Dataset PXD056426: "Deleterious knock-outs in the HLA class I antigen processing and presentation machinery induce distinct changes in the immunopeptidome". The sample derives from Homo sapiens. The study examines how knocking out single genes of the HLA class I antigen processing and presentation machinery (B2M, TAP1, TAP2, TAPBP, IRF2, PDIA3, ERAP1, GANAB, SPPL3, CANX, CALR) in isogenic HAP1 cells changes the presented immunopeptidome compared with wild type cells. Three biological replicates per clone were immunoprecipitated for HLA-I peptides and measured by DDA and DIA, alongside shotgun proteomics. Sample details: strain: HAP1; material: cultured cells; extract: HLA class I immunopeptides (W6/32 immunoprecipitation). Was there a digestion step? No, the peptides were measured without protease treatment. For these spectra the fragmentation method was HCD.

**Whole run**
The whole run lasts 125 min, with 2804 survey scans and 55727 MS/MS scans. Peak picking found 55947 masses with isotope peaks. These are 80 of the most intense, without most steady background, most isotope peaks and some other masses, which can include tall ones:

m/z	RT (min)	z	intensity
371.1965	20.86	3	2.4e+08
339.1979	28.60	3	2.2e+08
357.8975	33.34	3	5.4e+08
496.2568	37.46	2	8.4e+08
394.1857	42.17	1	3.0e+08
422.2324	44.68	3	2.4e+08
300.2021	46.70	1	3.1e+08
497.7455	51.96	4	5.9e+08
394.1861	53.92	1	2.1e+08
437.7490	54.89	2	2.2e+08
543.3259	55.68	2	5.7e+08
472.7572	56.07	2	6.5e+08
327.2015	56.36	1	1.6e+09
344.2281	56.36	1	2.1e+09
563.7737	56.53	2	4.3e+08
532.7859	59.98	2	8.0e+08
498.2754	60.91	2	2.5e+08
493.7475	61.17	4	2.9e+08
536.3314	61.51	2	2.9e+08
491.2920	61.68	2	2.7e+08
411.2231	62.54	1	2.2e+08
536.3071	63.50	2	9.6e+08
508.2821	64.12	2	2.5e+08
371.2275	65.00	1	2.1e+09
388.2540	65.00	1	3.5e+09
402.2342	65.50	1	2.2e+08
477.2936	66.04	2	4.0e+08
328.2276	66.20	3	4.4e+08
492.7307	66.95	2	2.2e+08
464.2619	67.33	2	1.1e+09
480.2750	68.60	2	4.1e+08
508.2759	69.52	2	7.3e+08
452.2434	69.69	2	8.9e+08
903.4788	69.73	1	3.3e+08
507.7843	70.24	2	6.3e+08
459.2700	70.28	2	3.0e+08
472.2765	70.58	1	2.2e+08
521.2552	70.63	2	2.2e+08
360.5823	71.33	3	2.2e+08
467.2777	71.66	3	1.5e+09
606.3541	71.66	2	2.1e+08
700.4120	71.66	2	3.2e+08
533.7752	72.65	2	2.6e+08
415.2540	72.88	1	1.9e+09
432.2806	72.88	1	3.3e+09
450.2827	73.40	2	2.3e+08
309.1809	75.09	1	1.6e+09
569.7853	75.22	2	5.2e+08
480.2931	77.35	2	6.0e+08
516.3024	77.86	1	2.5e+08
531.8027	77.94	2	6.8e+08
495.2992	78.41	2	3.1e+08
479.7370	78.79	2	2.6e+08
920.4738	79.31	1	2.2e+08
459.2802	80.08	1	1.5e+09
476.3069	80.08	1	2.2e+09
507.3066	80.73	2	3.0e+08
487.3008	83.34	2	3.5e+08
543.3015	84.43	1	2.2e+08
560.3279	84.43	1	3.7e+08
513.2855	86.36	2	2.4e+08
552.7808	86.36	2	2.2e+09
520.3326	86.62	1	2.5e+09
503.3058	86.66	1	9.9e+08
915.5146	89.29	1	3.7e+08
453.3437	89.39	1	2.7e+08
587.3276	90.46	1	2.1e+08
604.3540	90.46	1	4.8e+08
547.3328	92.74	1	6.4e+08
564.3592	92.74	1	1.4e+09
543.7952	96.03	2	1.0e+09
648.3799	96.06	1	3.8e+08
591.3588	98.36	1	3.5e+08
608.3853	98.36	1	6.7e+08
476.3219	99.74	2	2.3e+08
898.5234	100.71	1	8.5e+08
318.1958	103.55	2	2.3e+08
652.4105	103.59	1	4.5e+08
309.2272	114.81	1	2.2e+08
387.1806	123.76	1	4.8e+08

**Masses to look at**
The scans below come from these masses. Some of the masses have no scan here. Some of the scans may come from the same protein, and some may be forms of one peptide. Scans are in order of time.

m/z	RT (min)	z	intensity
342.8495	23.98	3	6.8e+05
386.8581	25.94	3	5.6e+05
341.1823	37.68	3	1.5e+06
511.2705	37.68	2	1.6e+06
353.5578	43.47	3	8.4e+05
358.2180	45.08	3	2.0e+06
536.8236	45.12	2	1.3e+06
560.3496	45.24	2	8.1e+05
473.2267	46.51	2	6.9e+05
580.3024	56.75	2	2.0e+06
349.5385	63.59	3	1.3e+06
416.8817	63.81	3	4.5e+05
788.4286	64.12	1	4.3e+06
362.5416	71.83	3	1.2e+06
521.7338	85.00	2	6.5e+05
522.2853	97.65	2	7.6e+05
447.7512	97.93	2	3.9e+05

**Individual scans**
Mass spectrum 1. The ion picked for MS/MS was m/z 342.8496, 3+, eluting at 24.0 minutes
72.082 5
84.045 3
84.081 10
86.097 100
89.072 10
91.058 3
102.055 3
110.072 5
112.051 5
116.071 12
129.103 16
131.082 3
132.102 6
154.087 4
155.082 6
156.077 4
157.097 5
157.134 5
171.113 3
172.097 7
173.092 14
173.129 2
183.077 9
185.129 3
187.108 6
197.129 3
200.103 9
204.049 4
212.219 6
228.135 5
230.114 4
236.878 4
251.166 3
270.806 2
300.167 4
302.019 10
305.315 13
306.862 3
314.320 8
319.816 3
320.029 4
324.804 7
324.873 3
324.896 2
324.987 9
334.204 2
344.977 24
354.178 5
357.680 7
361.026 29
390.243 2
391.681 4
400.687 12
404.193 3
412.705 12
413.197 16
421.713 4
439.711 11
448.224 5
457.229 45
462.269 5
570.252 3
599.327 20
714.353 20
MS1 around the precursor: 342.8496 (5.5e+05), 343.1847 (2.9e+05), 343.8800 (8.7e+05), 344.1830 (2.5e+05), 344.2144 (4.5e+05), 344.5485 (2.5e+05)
Explained peaks: {"y1": 132.102, "y4": 462.269, "y5": 599.327, "y5++": 300.167, "y6": 714.353, "y6++": 357.680, "y7++": 421.713, "y8++": 457.229, "b2": 185.129, "b8++": 448.224, "y7-H2O++": 412.705, "y7-NH3++": 413.197, "b8-NH3++": 439.711, "a2": 157.134, "int(AQ)": 200.103, "Q-NH3 immonium": 84.045, "L/I immonium": 86.097, "H immonium": 110.072}
Proposed peptides:
- IAQDHRSSL (prob. 99%)
From: Rho guanine nucleotide exchange factor 10 (ARHGEF10, O15013)

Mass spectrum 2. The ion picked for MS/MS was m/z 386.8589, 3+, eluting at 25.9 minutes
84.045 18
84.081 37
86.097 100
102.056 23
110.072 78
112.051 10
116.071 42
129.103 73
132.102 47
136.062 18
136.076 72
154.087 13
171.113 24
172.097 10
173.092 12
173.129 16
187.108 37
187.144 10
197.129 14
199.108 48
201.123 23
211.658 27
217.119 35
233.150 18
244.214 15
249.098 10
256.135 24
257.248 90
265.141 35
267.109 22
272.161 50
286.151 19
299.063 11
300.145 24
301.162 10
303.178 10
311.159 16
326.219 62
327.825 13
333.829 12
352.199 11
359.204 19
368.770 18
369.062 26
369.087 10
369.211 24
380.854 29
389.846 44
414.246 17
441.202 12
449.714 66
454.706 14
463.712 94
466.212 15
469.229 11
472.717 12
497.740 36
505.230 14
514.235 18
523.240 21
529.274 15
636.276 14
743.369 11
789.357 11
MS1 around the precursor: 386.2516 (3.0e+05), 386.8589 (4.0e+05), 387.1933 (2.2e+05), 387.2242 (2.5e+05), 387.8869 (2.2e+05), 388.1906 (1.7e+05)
Explained peaks: {"y1": 132.102, "y2": 233.150, "b2": 286.151, "b3": 414.246, "b4": 529.274, "b4++": 265.141, "b6": 789.357, "b7++": 463.712, "b8++": 514.235, "y3-H2O": 352.199, "b4-H2O++": 256.135, "b7-H2O++": 454.706, "b8-H2O++": 505.230, "prec-H2O+++": 380.854, "E-H2O immonium": 84.045, "K-NH3 immonium": 84.081, "L/I immonium": 86.097, "E immonium": 102.056, "H immonium": 110.072}
Proposed peptides:
- REKDMEHTL (prob. 99%)
From: Angiogenic factor with G patch and FHA domains 1 (AGGF1, Q8N302)

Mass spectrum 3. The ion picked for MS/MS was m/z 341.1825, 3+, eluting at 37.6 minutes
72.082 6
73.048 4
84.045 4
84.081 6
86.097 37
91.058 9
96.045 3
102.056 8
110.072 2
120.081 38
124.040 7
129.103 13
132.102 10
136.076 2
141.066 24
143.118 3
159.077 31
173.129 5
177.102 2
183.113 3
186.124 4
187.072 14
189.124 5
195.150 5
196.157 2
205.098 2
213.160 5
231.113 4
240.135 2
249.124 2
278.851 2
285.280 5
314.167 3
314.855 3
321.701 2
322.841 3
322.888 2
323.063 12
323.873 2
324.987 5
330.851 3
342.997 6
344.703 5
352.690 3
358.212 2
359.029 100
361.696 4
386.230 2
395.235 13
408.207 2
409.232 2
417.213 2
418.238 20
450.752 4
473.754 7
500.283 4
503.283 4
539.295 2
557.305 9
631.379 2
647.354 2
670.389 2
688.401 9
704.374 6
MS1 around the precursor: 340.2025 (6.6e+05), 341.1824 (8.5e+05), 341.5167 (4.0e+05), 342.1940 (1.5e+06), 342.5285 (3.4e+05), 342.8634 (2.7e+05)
Explained peaks: {"y1": 132.102, "y2": 189.124, "y5": 503.283, "y6": 631.379, "y7": 688.401, "y7++": 344.703, "y8++": 418.238, "b2": 187.072, "b6": 647.354, "b8++": 417.213, "y7-H2O": 670.389, "y8-H2O++": 409.232, "y9-H2O++": 473.754, "b8-H2O++": 408.207, "a2": 159.077, "E-H2O immonium": 84.045, "K-NH3 immonium": 84.081, "L/I immonium": 86.097, "E immonium": 102.056, "F immonium": 120.081}
Proposed peptides:
- GEFGKKADGL (prob. 99%)
From: ER membrane protein complex subunit 1 (EMC1, Q8N766)

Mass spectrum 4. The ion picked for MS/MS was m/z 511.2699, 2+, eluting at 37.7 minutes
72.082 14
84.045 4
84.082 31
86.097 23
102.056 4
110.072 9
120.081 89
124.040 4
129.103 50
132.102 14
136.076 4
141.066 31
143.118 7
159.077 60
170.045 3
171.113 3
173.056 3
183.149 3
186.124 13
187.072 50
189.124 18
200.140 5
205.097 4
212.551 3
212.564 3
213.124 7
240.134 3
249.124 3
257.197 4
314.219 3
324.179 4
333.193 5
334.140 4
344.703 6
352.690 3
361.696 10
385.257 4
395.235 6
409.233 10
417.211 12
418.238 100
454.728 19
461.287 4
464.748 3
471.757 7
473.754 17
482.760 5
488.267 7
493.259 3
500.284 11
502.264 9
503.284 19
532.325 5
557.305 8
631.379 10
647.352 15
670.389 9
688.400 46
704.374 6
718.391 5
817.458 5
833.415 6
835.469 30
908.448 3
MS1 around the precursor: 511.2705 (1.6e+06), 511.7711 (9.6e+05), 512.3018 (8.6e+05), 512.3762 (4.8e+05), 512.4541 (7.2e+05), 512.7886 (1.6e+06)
The same neutral mass as scan 3, in a different charge state and at about the same time. Shared peaks include that scan's b8++, y1, y2, y5, y6, y7, y7++ and y8++.
Explained peaks: {"y1": 132.102, "y2": 189.124, "y5": 503.284, "y6": 631.379, "y7": 688.400, "y7++": 344.703, "y8": 835.469, "y8++": 418.238, "y9++": 482.760, "b2": 187.072, "b3": 334.140, "b6": 647.352, "b6++": 324.179, "b7": 718.391, "b8": 833.415, "b8++": 417.211, "y2-H2O": 171.113, "y7-H2O": 670.389, "y8-H2O": 817.458, "y8-H2O++": 409.233, "y9-H2O++": 473.754, "a2": 159.077, "prec-H2O++": 502.264, "int(DG)": 173.056, "int(GK)": 186.124, "int(KA)": 200.140, "int(FG)": 205.097, "int(KK)": 257.197, "int(GKK)": 314.219, "int(FGK)": 333.193, "int(GKKA)": 385.257, "int(FGKK)": 461.287, "E-H2O immonium": 84.045, "K-NH3 immonium": 84.082, "L/I immonium": 86.097, "E immonium": 102.056, "F immonium": 120.081}
Proposed peptides:
- GEFGKKADGL (prob. 99%)
From: ER membrane protein complex subunit 1 (EMC1, Q8N766)

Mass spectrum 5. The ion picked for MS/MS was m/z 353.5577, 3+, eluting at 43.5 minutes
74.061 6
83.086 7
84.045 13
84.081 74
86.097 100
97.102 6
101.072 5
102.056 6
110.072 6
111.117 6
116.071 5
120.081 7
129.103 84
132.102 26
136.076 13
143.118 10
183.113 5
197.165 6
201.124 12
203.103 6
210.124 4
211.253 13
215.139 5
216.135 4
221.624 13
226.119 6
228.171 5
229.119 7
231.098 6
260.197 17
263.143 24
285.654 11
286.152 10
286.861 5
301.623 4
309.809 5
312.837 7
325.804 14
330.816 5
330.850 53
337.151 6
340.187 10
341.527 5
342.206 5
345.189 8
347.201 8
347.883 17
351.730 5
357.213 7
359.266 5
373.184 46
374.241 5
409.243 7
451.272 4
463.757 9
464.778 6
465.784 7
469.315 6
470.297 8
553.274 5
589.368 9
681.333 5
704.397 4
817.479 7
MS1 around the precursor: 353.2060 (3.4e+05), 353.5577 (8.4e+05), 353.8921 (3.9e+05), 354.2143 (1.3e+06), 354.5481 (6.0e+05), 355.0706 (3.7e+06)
Explained peaks: {"y1": 132.102, "y2": 260.197, "y3": 374.241, "y5": 589.368, "y6++": 351.730, "y7": 817.479, "y7++": 409.243, "y8++": 465.784, "b3": 357.213, "b4": 470.297, "b3-NH3": 340.187, "prec-NH3+++": 347.883, "K-NH3 immonium": 84.081, "L/I immonium": 86.097}
Proposed peptides:
- KLDLSKNKL (prob. 99%)
From: Leucine-rich repeat-containing protein 59 (LRRC59, Q96AG4)

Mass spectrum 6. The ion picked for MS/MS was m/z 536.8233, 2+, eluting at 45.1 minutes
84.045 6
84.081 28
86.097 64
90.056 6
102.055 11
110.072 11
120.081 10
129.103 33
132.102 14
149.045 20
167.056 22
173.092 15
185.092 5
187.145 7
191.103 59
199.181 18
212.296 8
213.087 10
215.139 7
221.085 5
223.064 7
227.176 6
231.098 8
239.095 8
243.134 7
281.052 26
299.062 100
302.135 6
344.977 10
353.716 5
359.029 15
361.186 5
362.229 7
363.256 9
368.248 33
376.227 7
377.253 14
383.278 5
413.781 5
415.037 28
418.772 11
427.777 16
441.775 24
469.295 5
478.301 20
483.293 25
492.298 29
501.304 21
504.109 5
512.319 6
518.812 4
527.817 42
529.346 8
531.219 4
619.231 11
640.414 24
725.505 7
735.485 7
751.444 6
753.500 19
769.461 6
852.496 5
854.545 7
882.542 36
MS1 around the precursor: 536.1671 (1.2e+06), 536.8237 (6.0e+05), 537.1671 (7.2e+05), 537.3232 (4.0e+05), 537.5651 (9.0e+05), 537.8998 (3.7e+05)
Explained peaks: {"y1": 90.056, "y2": 191.103, "b2": 227.176, "b3": 383.278, "b4": 512.319, "b5": 640.414, "b6": 753.500, "b6++": 377.253, "b7": 882.542, "b7++": 441.775, "b8++": 492.298, "y2-H2O": 173.092, "y3-H2O": 302.135, "b6-H2O": 735.485, "b6-H2O++": 368.248, "b8-H2O++": 483.293, "a2": 199.181, "a6": 725.505, "a7": 854.545, "prec-H2O++": 527.817, "int(ET-H2O)": 213.087, "int(LE-CO)": 215.139, "int(ET)": 231.098, "int(LE)": 243.134, "E-H2O immonium": 84.045, "K-NH3 immonium": 84.081, "L/I immonium": 86.097, "E immonium": 102.055}
Proposed peptides:
- LLREKLETA (prob. 99%)
From: Kinesin-like protein KIF1A (KIF1A, Q12756)

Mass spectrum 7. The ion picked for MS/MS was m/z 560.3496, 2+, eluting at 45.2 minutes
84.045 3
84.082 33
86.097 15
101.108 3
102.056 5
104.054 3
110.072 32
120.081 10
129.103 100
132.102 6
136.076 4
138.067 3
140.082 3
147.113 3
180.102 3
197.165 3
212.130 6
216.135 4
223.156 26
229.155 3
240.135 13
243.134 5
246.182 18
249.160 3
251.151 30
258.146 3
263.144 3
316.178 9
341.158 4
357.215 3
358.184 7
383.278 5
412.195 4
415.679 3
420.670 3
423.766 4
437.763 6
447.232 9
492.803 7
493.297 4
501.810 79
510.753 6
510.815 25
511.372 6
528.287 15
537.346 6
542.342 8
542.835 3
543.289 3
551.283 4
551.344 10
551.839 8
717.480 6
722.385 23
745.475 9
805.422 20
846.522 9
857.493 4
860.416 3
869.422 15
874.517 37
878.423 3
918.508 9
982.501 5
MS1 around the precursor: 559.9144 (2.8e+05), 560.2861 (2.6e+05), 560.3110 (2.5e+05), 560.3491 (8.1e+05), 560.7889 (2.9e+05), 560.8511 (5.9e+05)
Explained peaks: {"y2": 246.182, "b3": 383.278, "b4": 511.372, "b6": 745.475, "b7": 874.517, "b7++": 437.763, "b8++": 501.810, "y2-NH3": 229.155, "y3-H2O": 357.215, "b7-NH3": 857.493, "b8-H2O++": 492.803, "b8-NH3++": 493.297, "a6": 717.480, "a7": 846.522, "prec-H2O++": 551.344, "prec-NH3++": 551.839, "E-H2O immonium": 84.045, "K-NH3 immonium": 84.082, "L/I immonium": 86.097, "K immonium": 101.108, "E immonium": 102.056, "F immonium": 120.081}
Proposed peptides:
- RLIKSFEKV (prob. 90%)
- RLIKAYEKV (prob. 5%)
From: MORC family CW-type zinc finger protein 4 (MORC4, Q8TE76)

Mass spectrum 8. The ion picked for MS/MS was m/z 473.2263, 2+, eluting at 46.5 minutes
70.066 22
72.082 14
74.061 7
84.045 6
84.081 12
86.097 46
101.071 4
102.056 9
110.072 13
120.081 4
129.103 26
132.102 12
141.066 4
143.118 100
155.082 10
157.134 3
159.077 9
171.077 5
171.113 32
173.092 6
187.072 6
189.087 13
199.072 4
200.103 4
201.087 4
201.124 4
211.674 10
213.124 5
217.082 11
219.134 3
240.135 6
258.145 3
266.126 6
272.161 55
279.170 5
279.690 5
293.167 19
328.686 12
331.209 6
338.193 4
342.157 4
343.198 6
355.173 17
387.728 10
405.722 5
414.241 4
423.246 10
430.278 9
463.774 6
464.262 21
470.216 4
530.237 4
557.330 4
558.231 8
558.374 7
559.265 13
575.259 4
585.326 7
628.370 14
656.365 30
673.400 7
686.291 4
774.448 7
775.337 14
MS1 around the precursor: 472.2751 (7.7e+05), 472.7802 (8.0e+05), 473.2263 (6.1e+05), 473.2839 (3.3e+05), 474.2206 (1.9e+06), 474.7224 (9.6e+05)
Explained peaks: {"y3": 355.173, "y5": 559.265, "y7": 775.337, "b2": 171.113, "b3": 258.145, "y2-H2O": 200.103, "y2-NH3": 201.087, "b3-H2O": 240.135, "a2": 143.118, "int(GFH)": 342.157, "int(GFHQ)": 470.216, "E-H2O immonium": 84.045, "L/I immonium": 86.097, "Q immonium": 101.071, "E immonium": 102.056, "H immonium": 110.072, "F immonium": 120.081}
Proposed peptides:
- GLSEGFHQA (prob. 75%)
From: DNA (cytosine-5)-methyltransferase 1 (DNMT1, P26358), if the peptide is right

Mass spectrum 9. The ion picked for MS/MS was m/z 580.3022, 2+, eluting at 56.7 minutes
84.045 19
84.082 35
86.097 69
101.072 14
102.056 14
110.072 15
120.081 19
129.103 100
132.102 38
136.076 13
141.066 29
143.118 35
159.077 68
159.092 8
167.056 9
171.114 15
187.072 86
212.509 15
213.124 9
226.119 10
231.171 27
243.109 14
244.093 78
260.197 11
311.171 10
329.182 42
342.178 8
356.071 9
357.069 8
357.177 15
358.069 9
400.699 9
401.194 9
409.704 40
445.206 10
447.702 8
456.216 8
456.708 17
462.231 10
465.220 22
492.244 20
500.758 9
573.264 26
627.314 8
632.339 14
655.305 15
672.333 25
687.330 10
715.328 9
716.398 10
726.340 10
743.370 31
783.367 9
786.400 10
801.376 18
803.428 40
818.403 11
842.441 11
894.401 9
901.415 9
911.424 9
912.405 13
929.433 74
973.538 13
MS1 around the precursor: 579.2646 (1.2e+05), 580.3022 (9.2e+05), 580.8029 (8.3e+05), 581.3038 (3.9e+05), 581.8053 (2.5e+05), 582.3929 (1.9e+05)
Explained peaks: {"y1": 132.102, "y2": 231.171, "y6": 716.398, "y7": 803.428, "y9": 973.538, "b2": 187.072, "b3": 244.093, "b4": 357.177, "b7": 687.330, "b8": 801.376, "b8++": 401.194, "b9": 929.433, "b9++": 465.220, "y7-NH3": 786.400, "b8-H2O": 783.367, "b9-H2O": 911.424, "b9-NH3": 912.405, "b9-H2O++": 456.216, "b9-NH3++": 456.708, "a2": 159.077, "a4": 329.182, "int(GL-CO)": 143.118, "int(GL)": 171.114, "int(NQ)": 243.109, "int(NQV)": 342.178, "int(SDKN)": 445.206, "E-H2O immonium": 84.045, "K-NH3 immonium": 84.082, "L/I immonium": 86.097, "Q immonium": 101.072, "E immonium": 102.056}
Proposed peptides:
- GEGLSDKNQVL (prob. 99%)
From: Histone-lysine N-methyltransferase SETD2 (SETD2, Q9BYW2)

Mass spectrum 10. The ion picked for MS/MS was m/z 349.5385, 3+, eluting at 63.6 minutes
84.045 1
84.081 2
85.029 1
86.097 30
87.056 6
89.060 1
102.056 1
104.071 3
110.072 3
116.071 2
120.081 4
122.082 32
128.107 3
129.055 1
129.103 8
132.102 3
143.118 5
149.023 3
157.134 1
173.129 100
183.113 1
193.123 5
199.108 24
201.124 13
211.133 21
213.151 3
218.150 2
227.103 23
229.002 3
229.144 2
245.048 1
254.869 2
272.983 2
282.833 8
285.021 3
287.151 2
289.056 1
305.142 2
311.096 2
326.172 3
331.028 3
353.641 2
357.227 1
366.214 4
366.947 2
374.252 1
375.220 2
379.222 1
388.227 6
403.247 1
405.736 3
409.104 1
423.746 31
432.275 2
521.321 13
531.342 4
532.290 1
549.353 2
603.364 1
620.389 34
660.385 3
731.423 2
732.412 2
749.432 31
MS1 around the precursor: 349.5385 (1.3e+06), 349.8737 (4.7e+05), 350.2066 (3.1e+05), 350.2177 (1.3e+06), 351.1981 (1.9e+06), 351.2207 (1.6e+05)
Explained peaks: {"y2": 218.150, "y3": 374.252, "y4": 521.321, "y5": 620.389, "y6": 749.432, "y6++": 375.220, "y7++": 423.746, "y7+++": 282.833, "b2": 201.124, "y3-NH3": 357.227, "y5-NH3": 603.364, "y6-H2O": 731.423, "y6-NH3": 732.412, "y6-H2O++": 366.214, "b2-H2O": 183.113, "a2": 173.129, "int(PE-CO)": 199.108, "int(PE)": 227.103, "int(PEV)": 326.172, "int(VFR)": 403.247, "int(FRK)": 432.275, "int(VFRK)": 531.342, "int(EVFR)": 532.290, "E-H2O immonium": 84.045, "K-NH3 immonium": 84.081, "L/I immonium": 86.097, "E immonium": 102.056, "F immonium": 120.081}
Proposed peptides:
- SLPEVFRKA (prob. 99%)
From: Protein-L-histidine N-pros-methyltransferase (METTL9, Q9H1A3)

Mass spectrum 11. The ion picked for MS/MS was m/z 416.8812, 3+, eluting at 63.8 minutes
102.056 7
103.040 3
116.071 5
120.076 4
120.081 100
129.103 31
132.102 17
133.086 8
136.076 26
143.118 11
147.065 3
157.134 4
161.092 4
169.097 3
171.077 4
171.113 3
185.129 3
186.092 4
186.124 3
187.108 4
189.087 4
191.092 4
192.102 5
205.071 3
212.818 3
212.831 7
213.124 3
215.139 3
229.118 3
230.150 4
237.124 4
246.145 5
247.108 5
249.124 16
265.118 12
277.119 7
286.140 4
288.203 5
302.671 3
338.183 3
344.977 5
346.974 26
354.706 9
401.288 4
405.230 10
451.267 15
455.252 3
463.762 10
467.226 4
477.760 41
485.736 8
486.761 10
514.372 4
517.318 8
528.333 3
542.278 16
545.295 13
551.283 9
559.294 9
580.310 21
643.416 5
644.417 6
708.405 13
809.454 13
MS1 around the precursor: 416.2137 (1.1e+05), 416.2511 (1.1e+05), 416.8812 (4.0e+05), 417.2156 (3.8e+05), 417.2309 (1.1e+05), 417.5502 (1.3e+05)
Explained peaks: {"y1": 132.102, "y2": 288.203, "y3": 451.267, "y4": 580.310, "y5": 708.405, "y5++": 354.706, "y6": 809.454, "y6++": 405.230, "y7++": 486.761, "y8++": 551.283, "b2": 277.119, "y7-H2O++": 477.760, "y8-H2O++": 542.278, "a2": 249.124, "int(TK)": 230.150, "int(YT-CO)": 237.124, "int(YT-H2O)": 247.108, "int(YT)": 265.118, "E immonium": 102.056, "F immonium": 120.081, "Y immonium": 136.076}
Proposed peptides:
- FEYTKEYRL (prob. 99%)
From: MORC family CW-type zinc finger protein 4 (MORC4, Q8TE76)

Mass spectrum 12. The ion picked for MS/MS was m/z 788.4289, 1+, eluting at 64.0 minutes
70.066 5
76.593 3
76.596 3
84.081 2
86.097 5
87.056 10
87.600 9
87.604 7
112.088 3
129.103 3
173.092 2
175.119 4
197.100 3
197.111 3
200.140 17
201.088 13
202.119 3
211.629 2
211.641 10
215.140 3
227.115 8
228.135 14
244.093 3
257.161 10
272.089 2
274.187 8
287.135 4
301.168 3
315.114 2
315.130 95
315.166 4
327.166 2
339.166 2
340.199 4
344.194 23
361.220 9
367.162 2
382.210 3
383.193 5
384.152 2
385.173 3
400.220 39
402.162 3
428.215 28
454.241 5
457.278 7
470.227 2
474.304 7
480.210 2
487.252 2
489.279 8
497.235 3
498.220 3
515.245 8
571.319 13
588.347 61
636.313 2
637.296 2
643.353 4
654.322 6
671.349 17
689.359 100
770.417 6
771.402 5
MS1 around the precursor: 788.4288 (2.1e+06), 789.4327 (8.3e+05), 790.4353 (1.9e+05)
Explained peaks: {"y2": 274.187, "y3": 361.220, "y4": 474.304, "y5": 588.347, "b2": 201.088, "b3": 315.130, "b4": 428.215, "b5": 515.245, "b6": 671.349, "y4-NH3": 457.278, "y5-NH3": 571.319, "b5-H2O": 497.235, "b5-NH3": 498.220, "b6-NH3": 654.322, "a2": 173.092, "a3": 287.135, "a4": 400.220, "a5": 487.252, "a6": 643.353, "prec-H2O": 770.417, "prec-NH3": 771.402, "int(NI-CO)": 200.140, "int(NI)": 228.135, "int(EN)": 244.093, "int(NIS)": 315.166, "L/I immonium": 86.097, "N immonium": 87.056, "R-NH3 immonium": 112.088}
Proposed peptides:
- AENISRV (prob. 90%)

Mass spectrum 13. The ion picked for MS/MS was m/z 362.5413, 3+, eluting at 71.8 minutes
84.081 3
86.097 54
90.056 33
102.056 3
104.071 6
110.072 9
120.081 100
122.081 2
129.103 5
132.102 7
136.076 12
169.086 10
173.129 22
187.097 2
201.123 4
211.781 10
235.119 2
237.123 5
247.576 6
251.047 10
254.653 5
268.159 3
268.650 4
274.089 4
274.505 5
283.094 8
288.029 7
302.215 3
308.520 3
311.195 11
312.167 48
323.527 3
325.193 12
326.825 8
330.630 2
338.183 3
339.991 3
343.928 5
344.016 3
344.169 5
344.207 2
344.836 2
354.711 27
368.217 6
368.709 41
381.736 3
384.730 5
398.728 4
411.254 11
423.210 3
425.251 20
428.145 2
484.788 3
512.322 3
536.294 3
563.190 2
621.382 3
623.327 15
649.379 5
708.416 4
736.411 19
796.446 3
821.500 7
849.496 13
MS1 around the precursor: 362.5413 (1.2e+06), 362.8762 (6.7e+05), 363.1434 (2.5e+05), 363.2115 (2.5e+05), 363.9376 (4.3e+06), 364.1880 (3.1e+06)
Explained peaks: {"y1": 90.056, "y2": 237.123, "b2": 201.123, "b3": 338.183, "b5": 623.327, "b5++": 312.167, "b6": 736.411, "b6++": 368.709, "b7": 849.496, "b7++": 425.251, "a2": 173.129, "a6": 708.416, "a7": 821.500, "int(HER)": 423.210, "int(ERIL)": 512.322, "int(LHER)": 536.294, "L/I immonium": 86.097, "E immonium": 102.056, "H immonium": 110.072, "F immonium": 120.081}
Proposed peptides:
- SLHERILFA (prob. 99%)
From: Kinesin-like protein KIF1A (KIF1A, Q12756)

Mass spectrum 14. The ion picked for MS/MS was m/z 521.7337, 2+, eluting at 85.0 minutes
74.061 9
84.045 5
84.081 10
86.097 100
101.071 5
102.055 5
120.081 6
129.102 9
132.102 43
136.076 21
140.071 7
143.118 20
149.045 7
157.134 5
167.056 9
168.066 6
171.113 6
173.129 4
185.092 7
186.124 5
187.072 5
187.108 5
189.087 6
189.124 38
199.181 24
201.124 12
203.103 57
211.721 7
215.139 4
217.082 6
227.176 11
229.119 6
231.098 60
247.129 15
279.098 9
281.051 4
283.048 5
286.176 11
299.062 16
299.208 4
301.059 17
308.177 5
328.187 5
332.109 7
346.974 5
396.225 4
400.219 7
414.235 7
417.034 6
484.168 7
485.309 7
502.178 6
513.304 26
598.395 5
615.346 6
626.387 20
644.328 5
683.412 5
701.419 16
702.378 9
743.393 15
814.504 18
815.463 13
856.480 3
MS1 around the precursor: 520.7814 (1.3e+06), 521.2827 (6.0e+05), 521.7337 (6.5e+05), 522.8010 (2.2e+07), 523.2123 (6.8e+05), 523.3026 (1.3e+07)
Explained peaks: {"y1": 132.102, "y2": 247.129, "b2": 217.082, "b3": 332.109, "y2-H2O": 229.119, "b5-H2O": 502.178, "a2": 189.087, "T immonium": 74.061, "E-H2O immonium": 84.045, "L/I immonium": 86.097, "E immonium": 102.055, "Y immonium": 136.076}
Proposed peptides:
- SEDSTIYDL (prob. 95%)
From: Rho guanine nucleotide exchange factor 10 (ARHGEF10, O15013)

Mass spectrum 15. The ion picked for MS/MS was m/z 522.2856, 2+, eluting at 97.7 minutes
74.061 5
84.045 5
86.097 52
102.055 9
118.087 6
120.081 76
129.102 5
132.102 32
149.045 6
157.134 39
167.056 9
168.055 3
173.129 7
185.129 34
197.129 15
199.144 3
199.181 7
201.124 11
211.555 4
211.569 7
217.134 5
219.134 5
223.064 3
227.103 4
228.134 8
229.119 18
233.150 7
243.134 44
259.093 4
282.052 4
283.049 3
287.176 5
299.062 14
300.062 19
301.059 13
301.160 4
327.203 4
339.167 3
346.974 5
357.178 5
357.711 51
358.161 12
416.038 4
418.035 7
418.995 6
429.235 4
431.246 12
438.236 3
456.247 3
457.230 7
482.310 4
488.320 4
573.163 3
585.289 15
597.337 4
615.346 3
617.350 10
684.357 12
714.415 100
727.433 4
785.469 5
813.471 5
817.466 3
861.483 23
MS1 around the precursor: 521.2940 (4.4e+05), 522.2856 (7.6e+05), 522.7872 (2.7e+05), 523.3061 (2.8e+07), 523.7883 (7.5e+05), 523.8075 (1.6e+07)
Explained peaks: {"y1": 132.102, "b2": 229.119, "b3": 358.161, "b4": 457.230, "b5": 585.289, "b6": 684.357, "y2-H2O": 243.134, "a2": 201.124, "a4": 429.235, "int(VQV)": 327.203, "int(EVQ-H2O)": 339.167, "int(EVQ)": 357.178, "int(EVQV)": 456.247, "E-H2O immonium": 84.045, "L/I immonium": 86.097, "E immonium": 102.055}
Proposed peptides:
- VEEVQVVEL (prob. 90%)

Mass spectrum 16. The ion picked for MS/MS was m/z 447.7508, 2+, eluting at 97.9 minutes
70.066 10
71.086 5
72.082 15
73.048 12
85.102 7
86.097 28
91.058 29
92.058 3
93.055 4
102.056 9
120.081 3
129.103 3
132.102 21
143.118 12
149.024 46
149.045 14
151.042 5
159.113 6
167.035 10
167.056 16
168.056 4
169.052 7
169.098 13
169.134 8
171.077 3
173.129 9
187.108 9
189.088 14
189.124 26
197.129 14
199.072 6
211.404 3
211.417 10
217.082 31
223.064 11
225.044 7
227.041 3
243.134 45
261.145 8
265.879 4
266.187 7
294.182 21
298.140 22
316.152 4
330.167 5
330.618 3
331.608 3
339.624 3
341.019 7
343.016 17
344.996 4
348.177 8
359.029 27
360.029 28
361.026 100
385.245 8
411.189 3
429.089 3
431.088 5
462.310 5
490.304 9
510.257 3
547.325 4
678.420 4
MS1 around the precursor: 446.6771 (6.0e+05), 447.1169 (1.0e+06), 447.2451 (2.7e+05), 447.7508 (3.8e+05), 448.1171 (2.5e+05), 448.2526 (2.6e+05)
Explained peaks: {"y1": 132.102, "y2": 189.124, "y4": 385.245, "y7": 678.420, "b2": 217.082, "b4": 411.189, "b5": 510.257, "b2-H2O": 199.072, "a2": 189.088, "int(PPV)": 294.182, "int(PPVPV)": 490.304, "int(PPVPVG)": 547.325, "P immonium": 70.066, "V immonium": 72.082, "L/I immonium": 86.097, "E immonium": 102.056}
Proposed peptides:
- SEPPVPVGL (prob. 99%)
From: Zinc transporter ZIP1 (SLC39A1, Q9NY26)

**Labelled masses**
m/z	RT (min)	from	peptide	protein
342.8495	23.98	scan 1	IAQDHRSSL	ARHGEF10
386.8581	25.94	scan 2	REKDMEHTL	AGGF1
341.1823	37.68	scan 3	GEFGKKADGL	EMC1
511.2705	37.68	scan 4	GEFGKKADGL	EMC1
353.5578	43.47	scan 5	KLDLSKNKL	LRRC59
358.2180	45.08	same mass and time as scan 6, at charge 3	LLREKLETA	KIF1A
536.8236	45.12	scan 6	LLREKLETA	KIF1A
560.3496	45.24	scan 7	RLIKSFEKV	MORC4
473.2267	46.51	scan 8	GLSEGFHQA (uncertain)	DNMT1, if the peptide is right
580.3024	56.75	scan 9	GEGLSDKNQVL	SETD2
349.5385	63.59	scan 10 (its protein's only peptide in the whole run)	SLPEVFRKA	METTL9 (rests on one peptide)
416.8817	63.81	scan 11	FEYTKEYRL	MORC4
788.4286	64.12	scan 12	AENISRV	-
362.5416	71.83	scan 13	SLHERILFA	KIF1A
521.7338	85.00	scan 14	SEDSTIYDL	ARHGEF10
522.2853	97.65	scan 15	VEEVQVVEL	-
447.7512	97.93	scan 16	SEPPVPVGL	SLC39A1

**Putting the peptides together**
- Scans 1 and 14: 2 peptides of Rho guanine nucleotide exchange factor 10 (ARHGEF10, O15013). These scans cover residues 381-389 and 1301-1309 of its 1369 residues.
- Scans 6 and 13: 2 peptides of Kinesin-like protein KIF1A (KIF1A, Q12756). These scans cover residues 419-427 and 1396-1404 of its 1690 residues.
- Scans 7 and 11: 2 peptides of MORC family CW-type zinc finger protein 4 (MORC4, Q8TE76). These scans cover residues 339-347 and 379-387 of its 937 residues.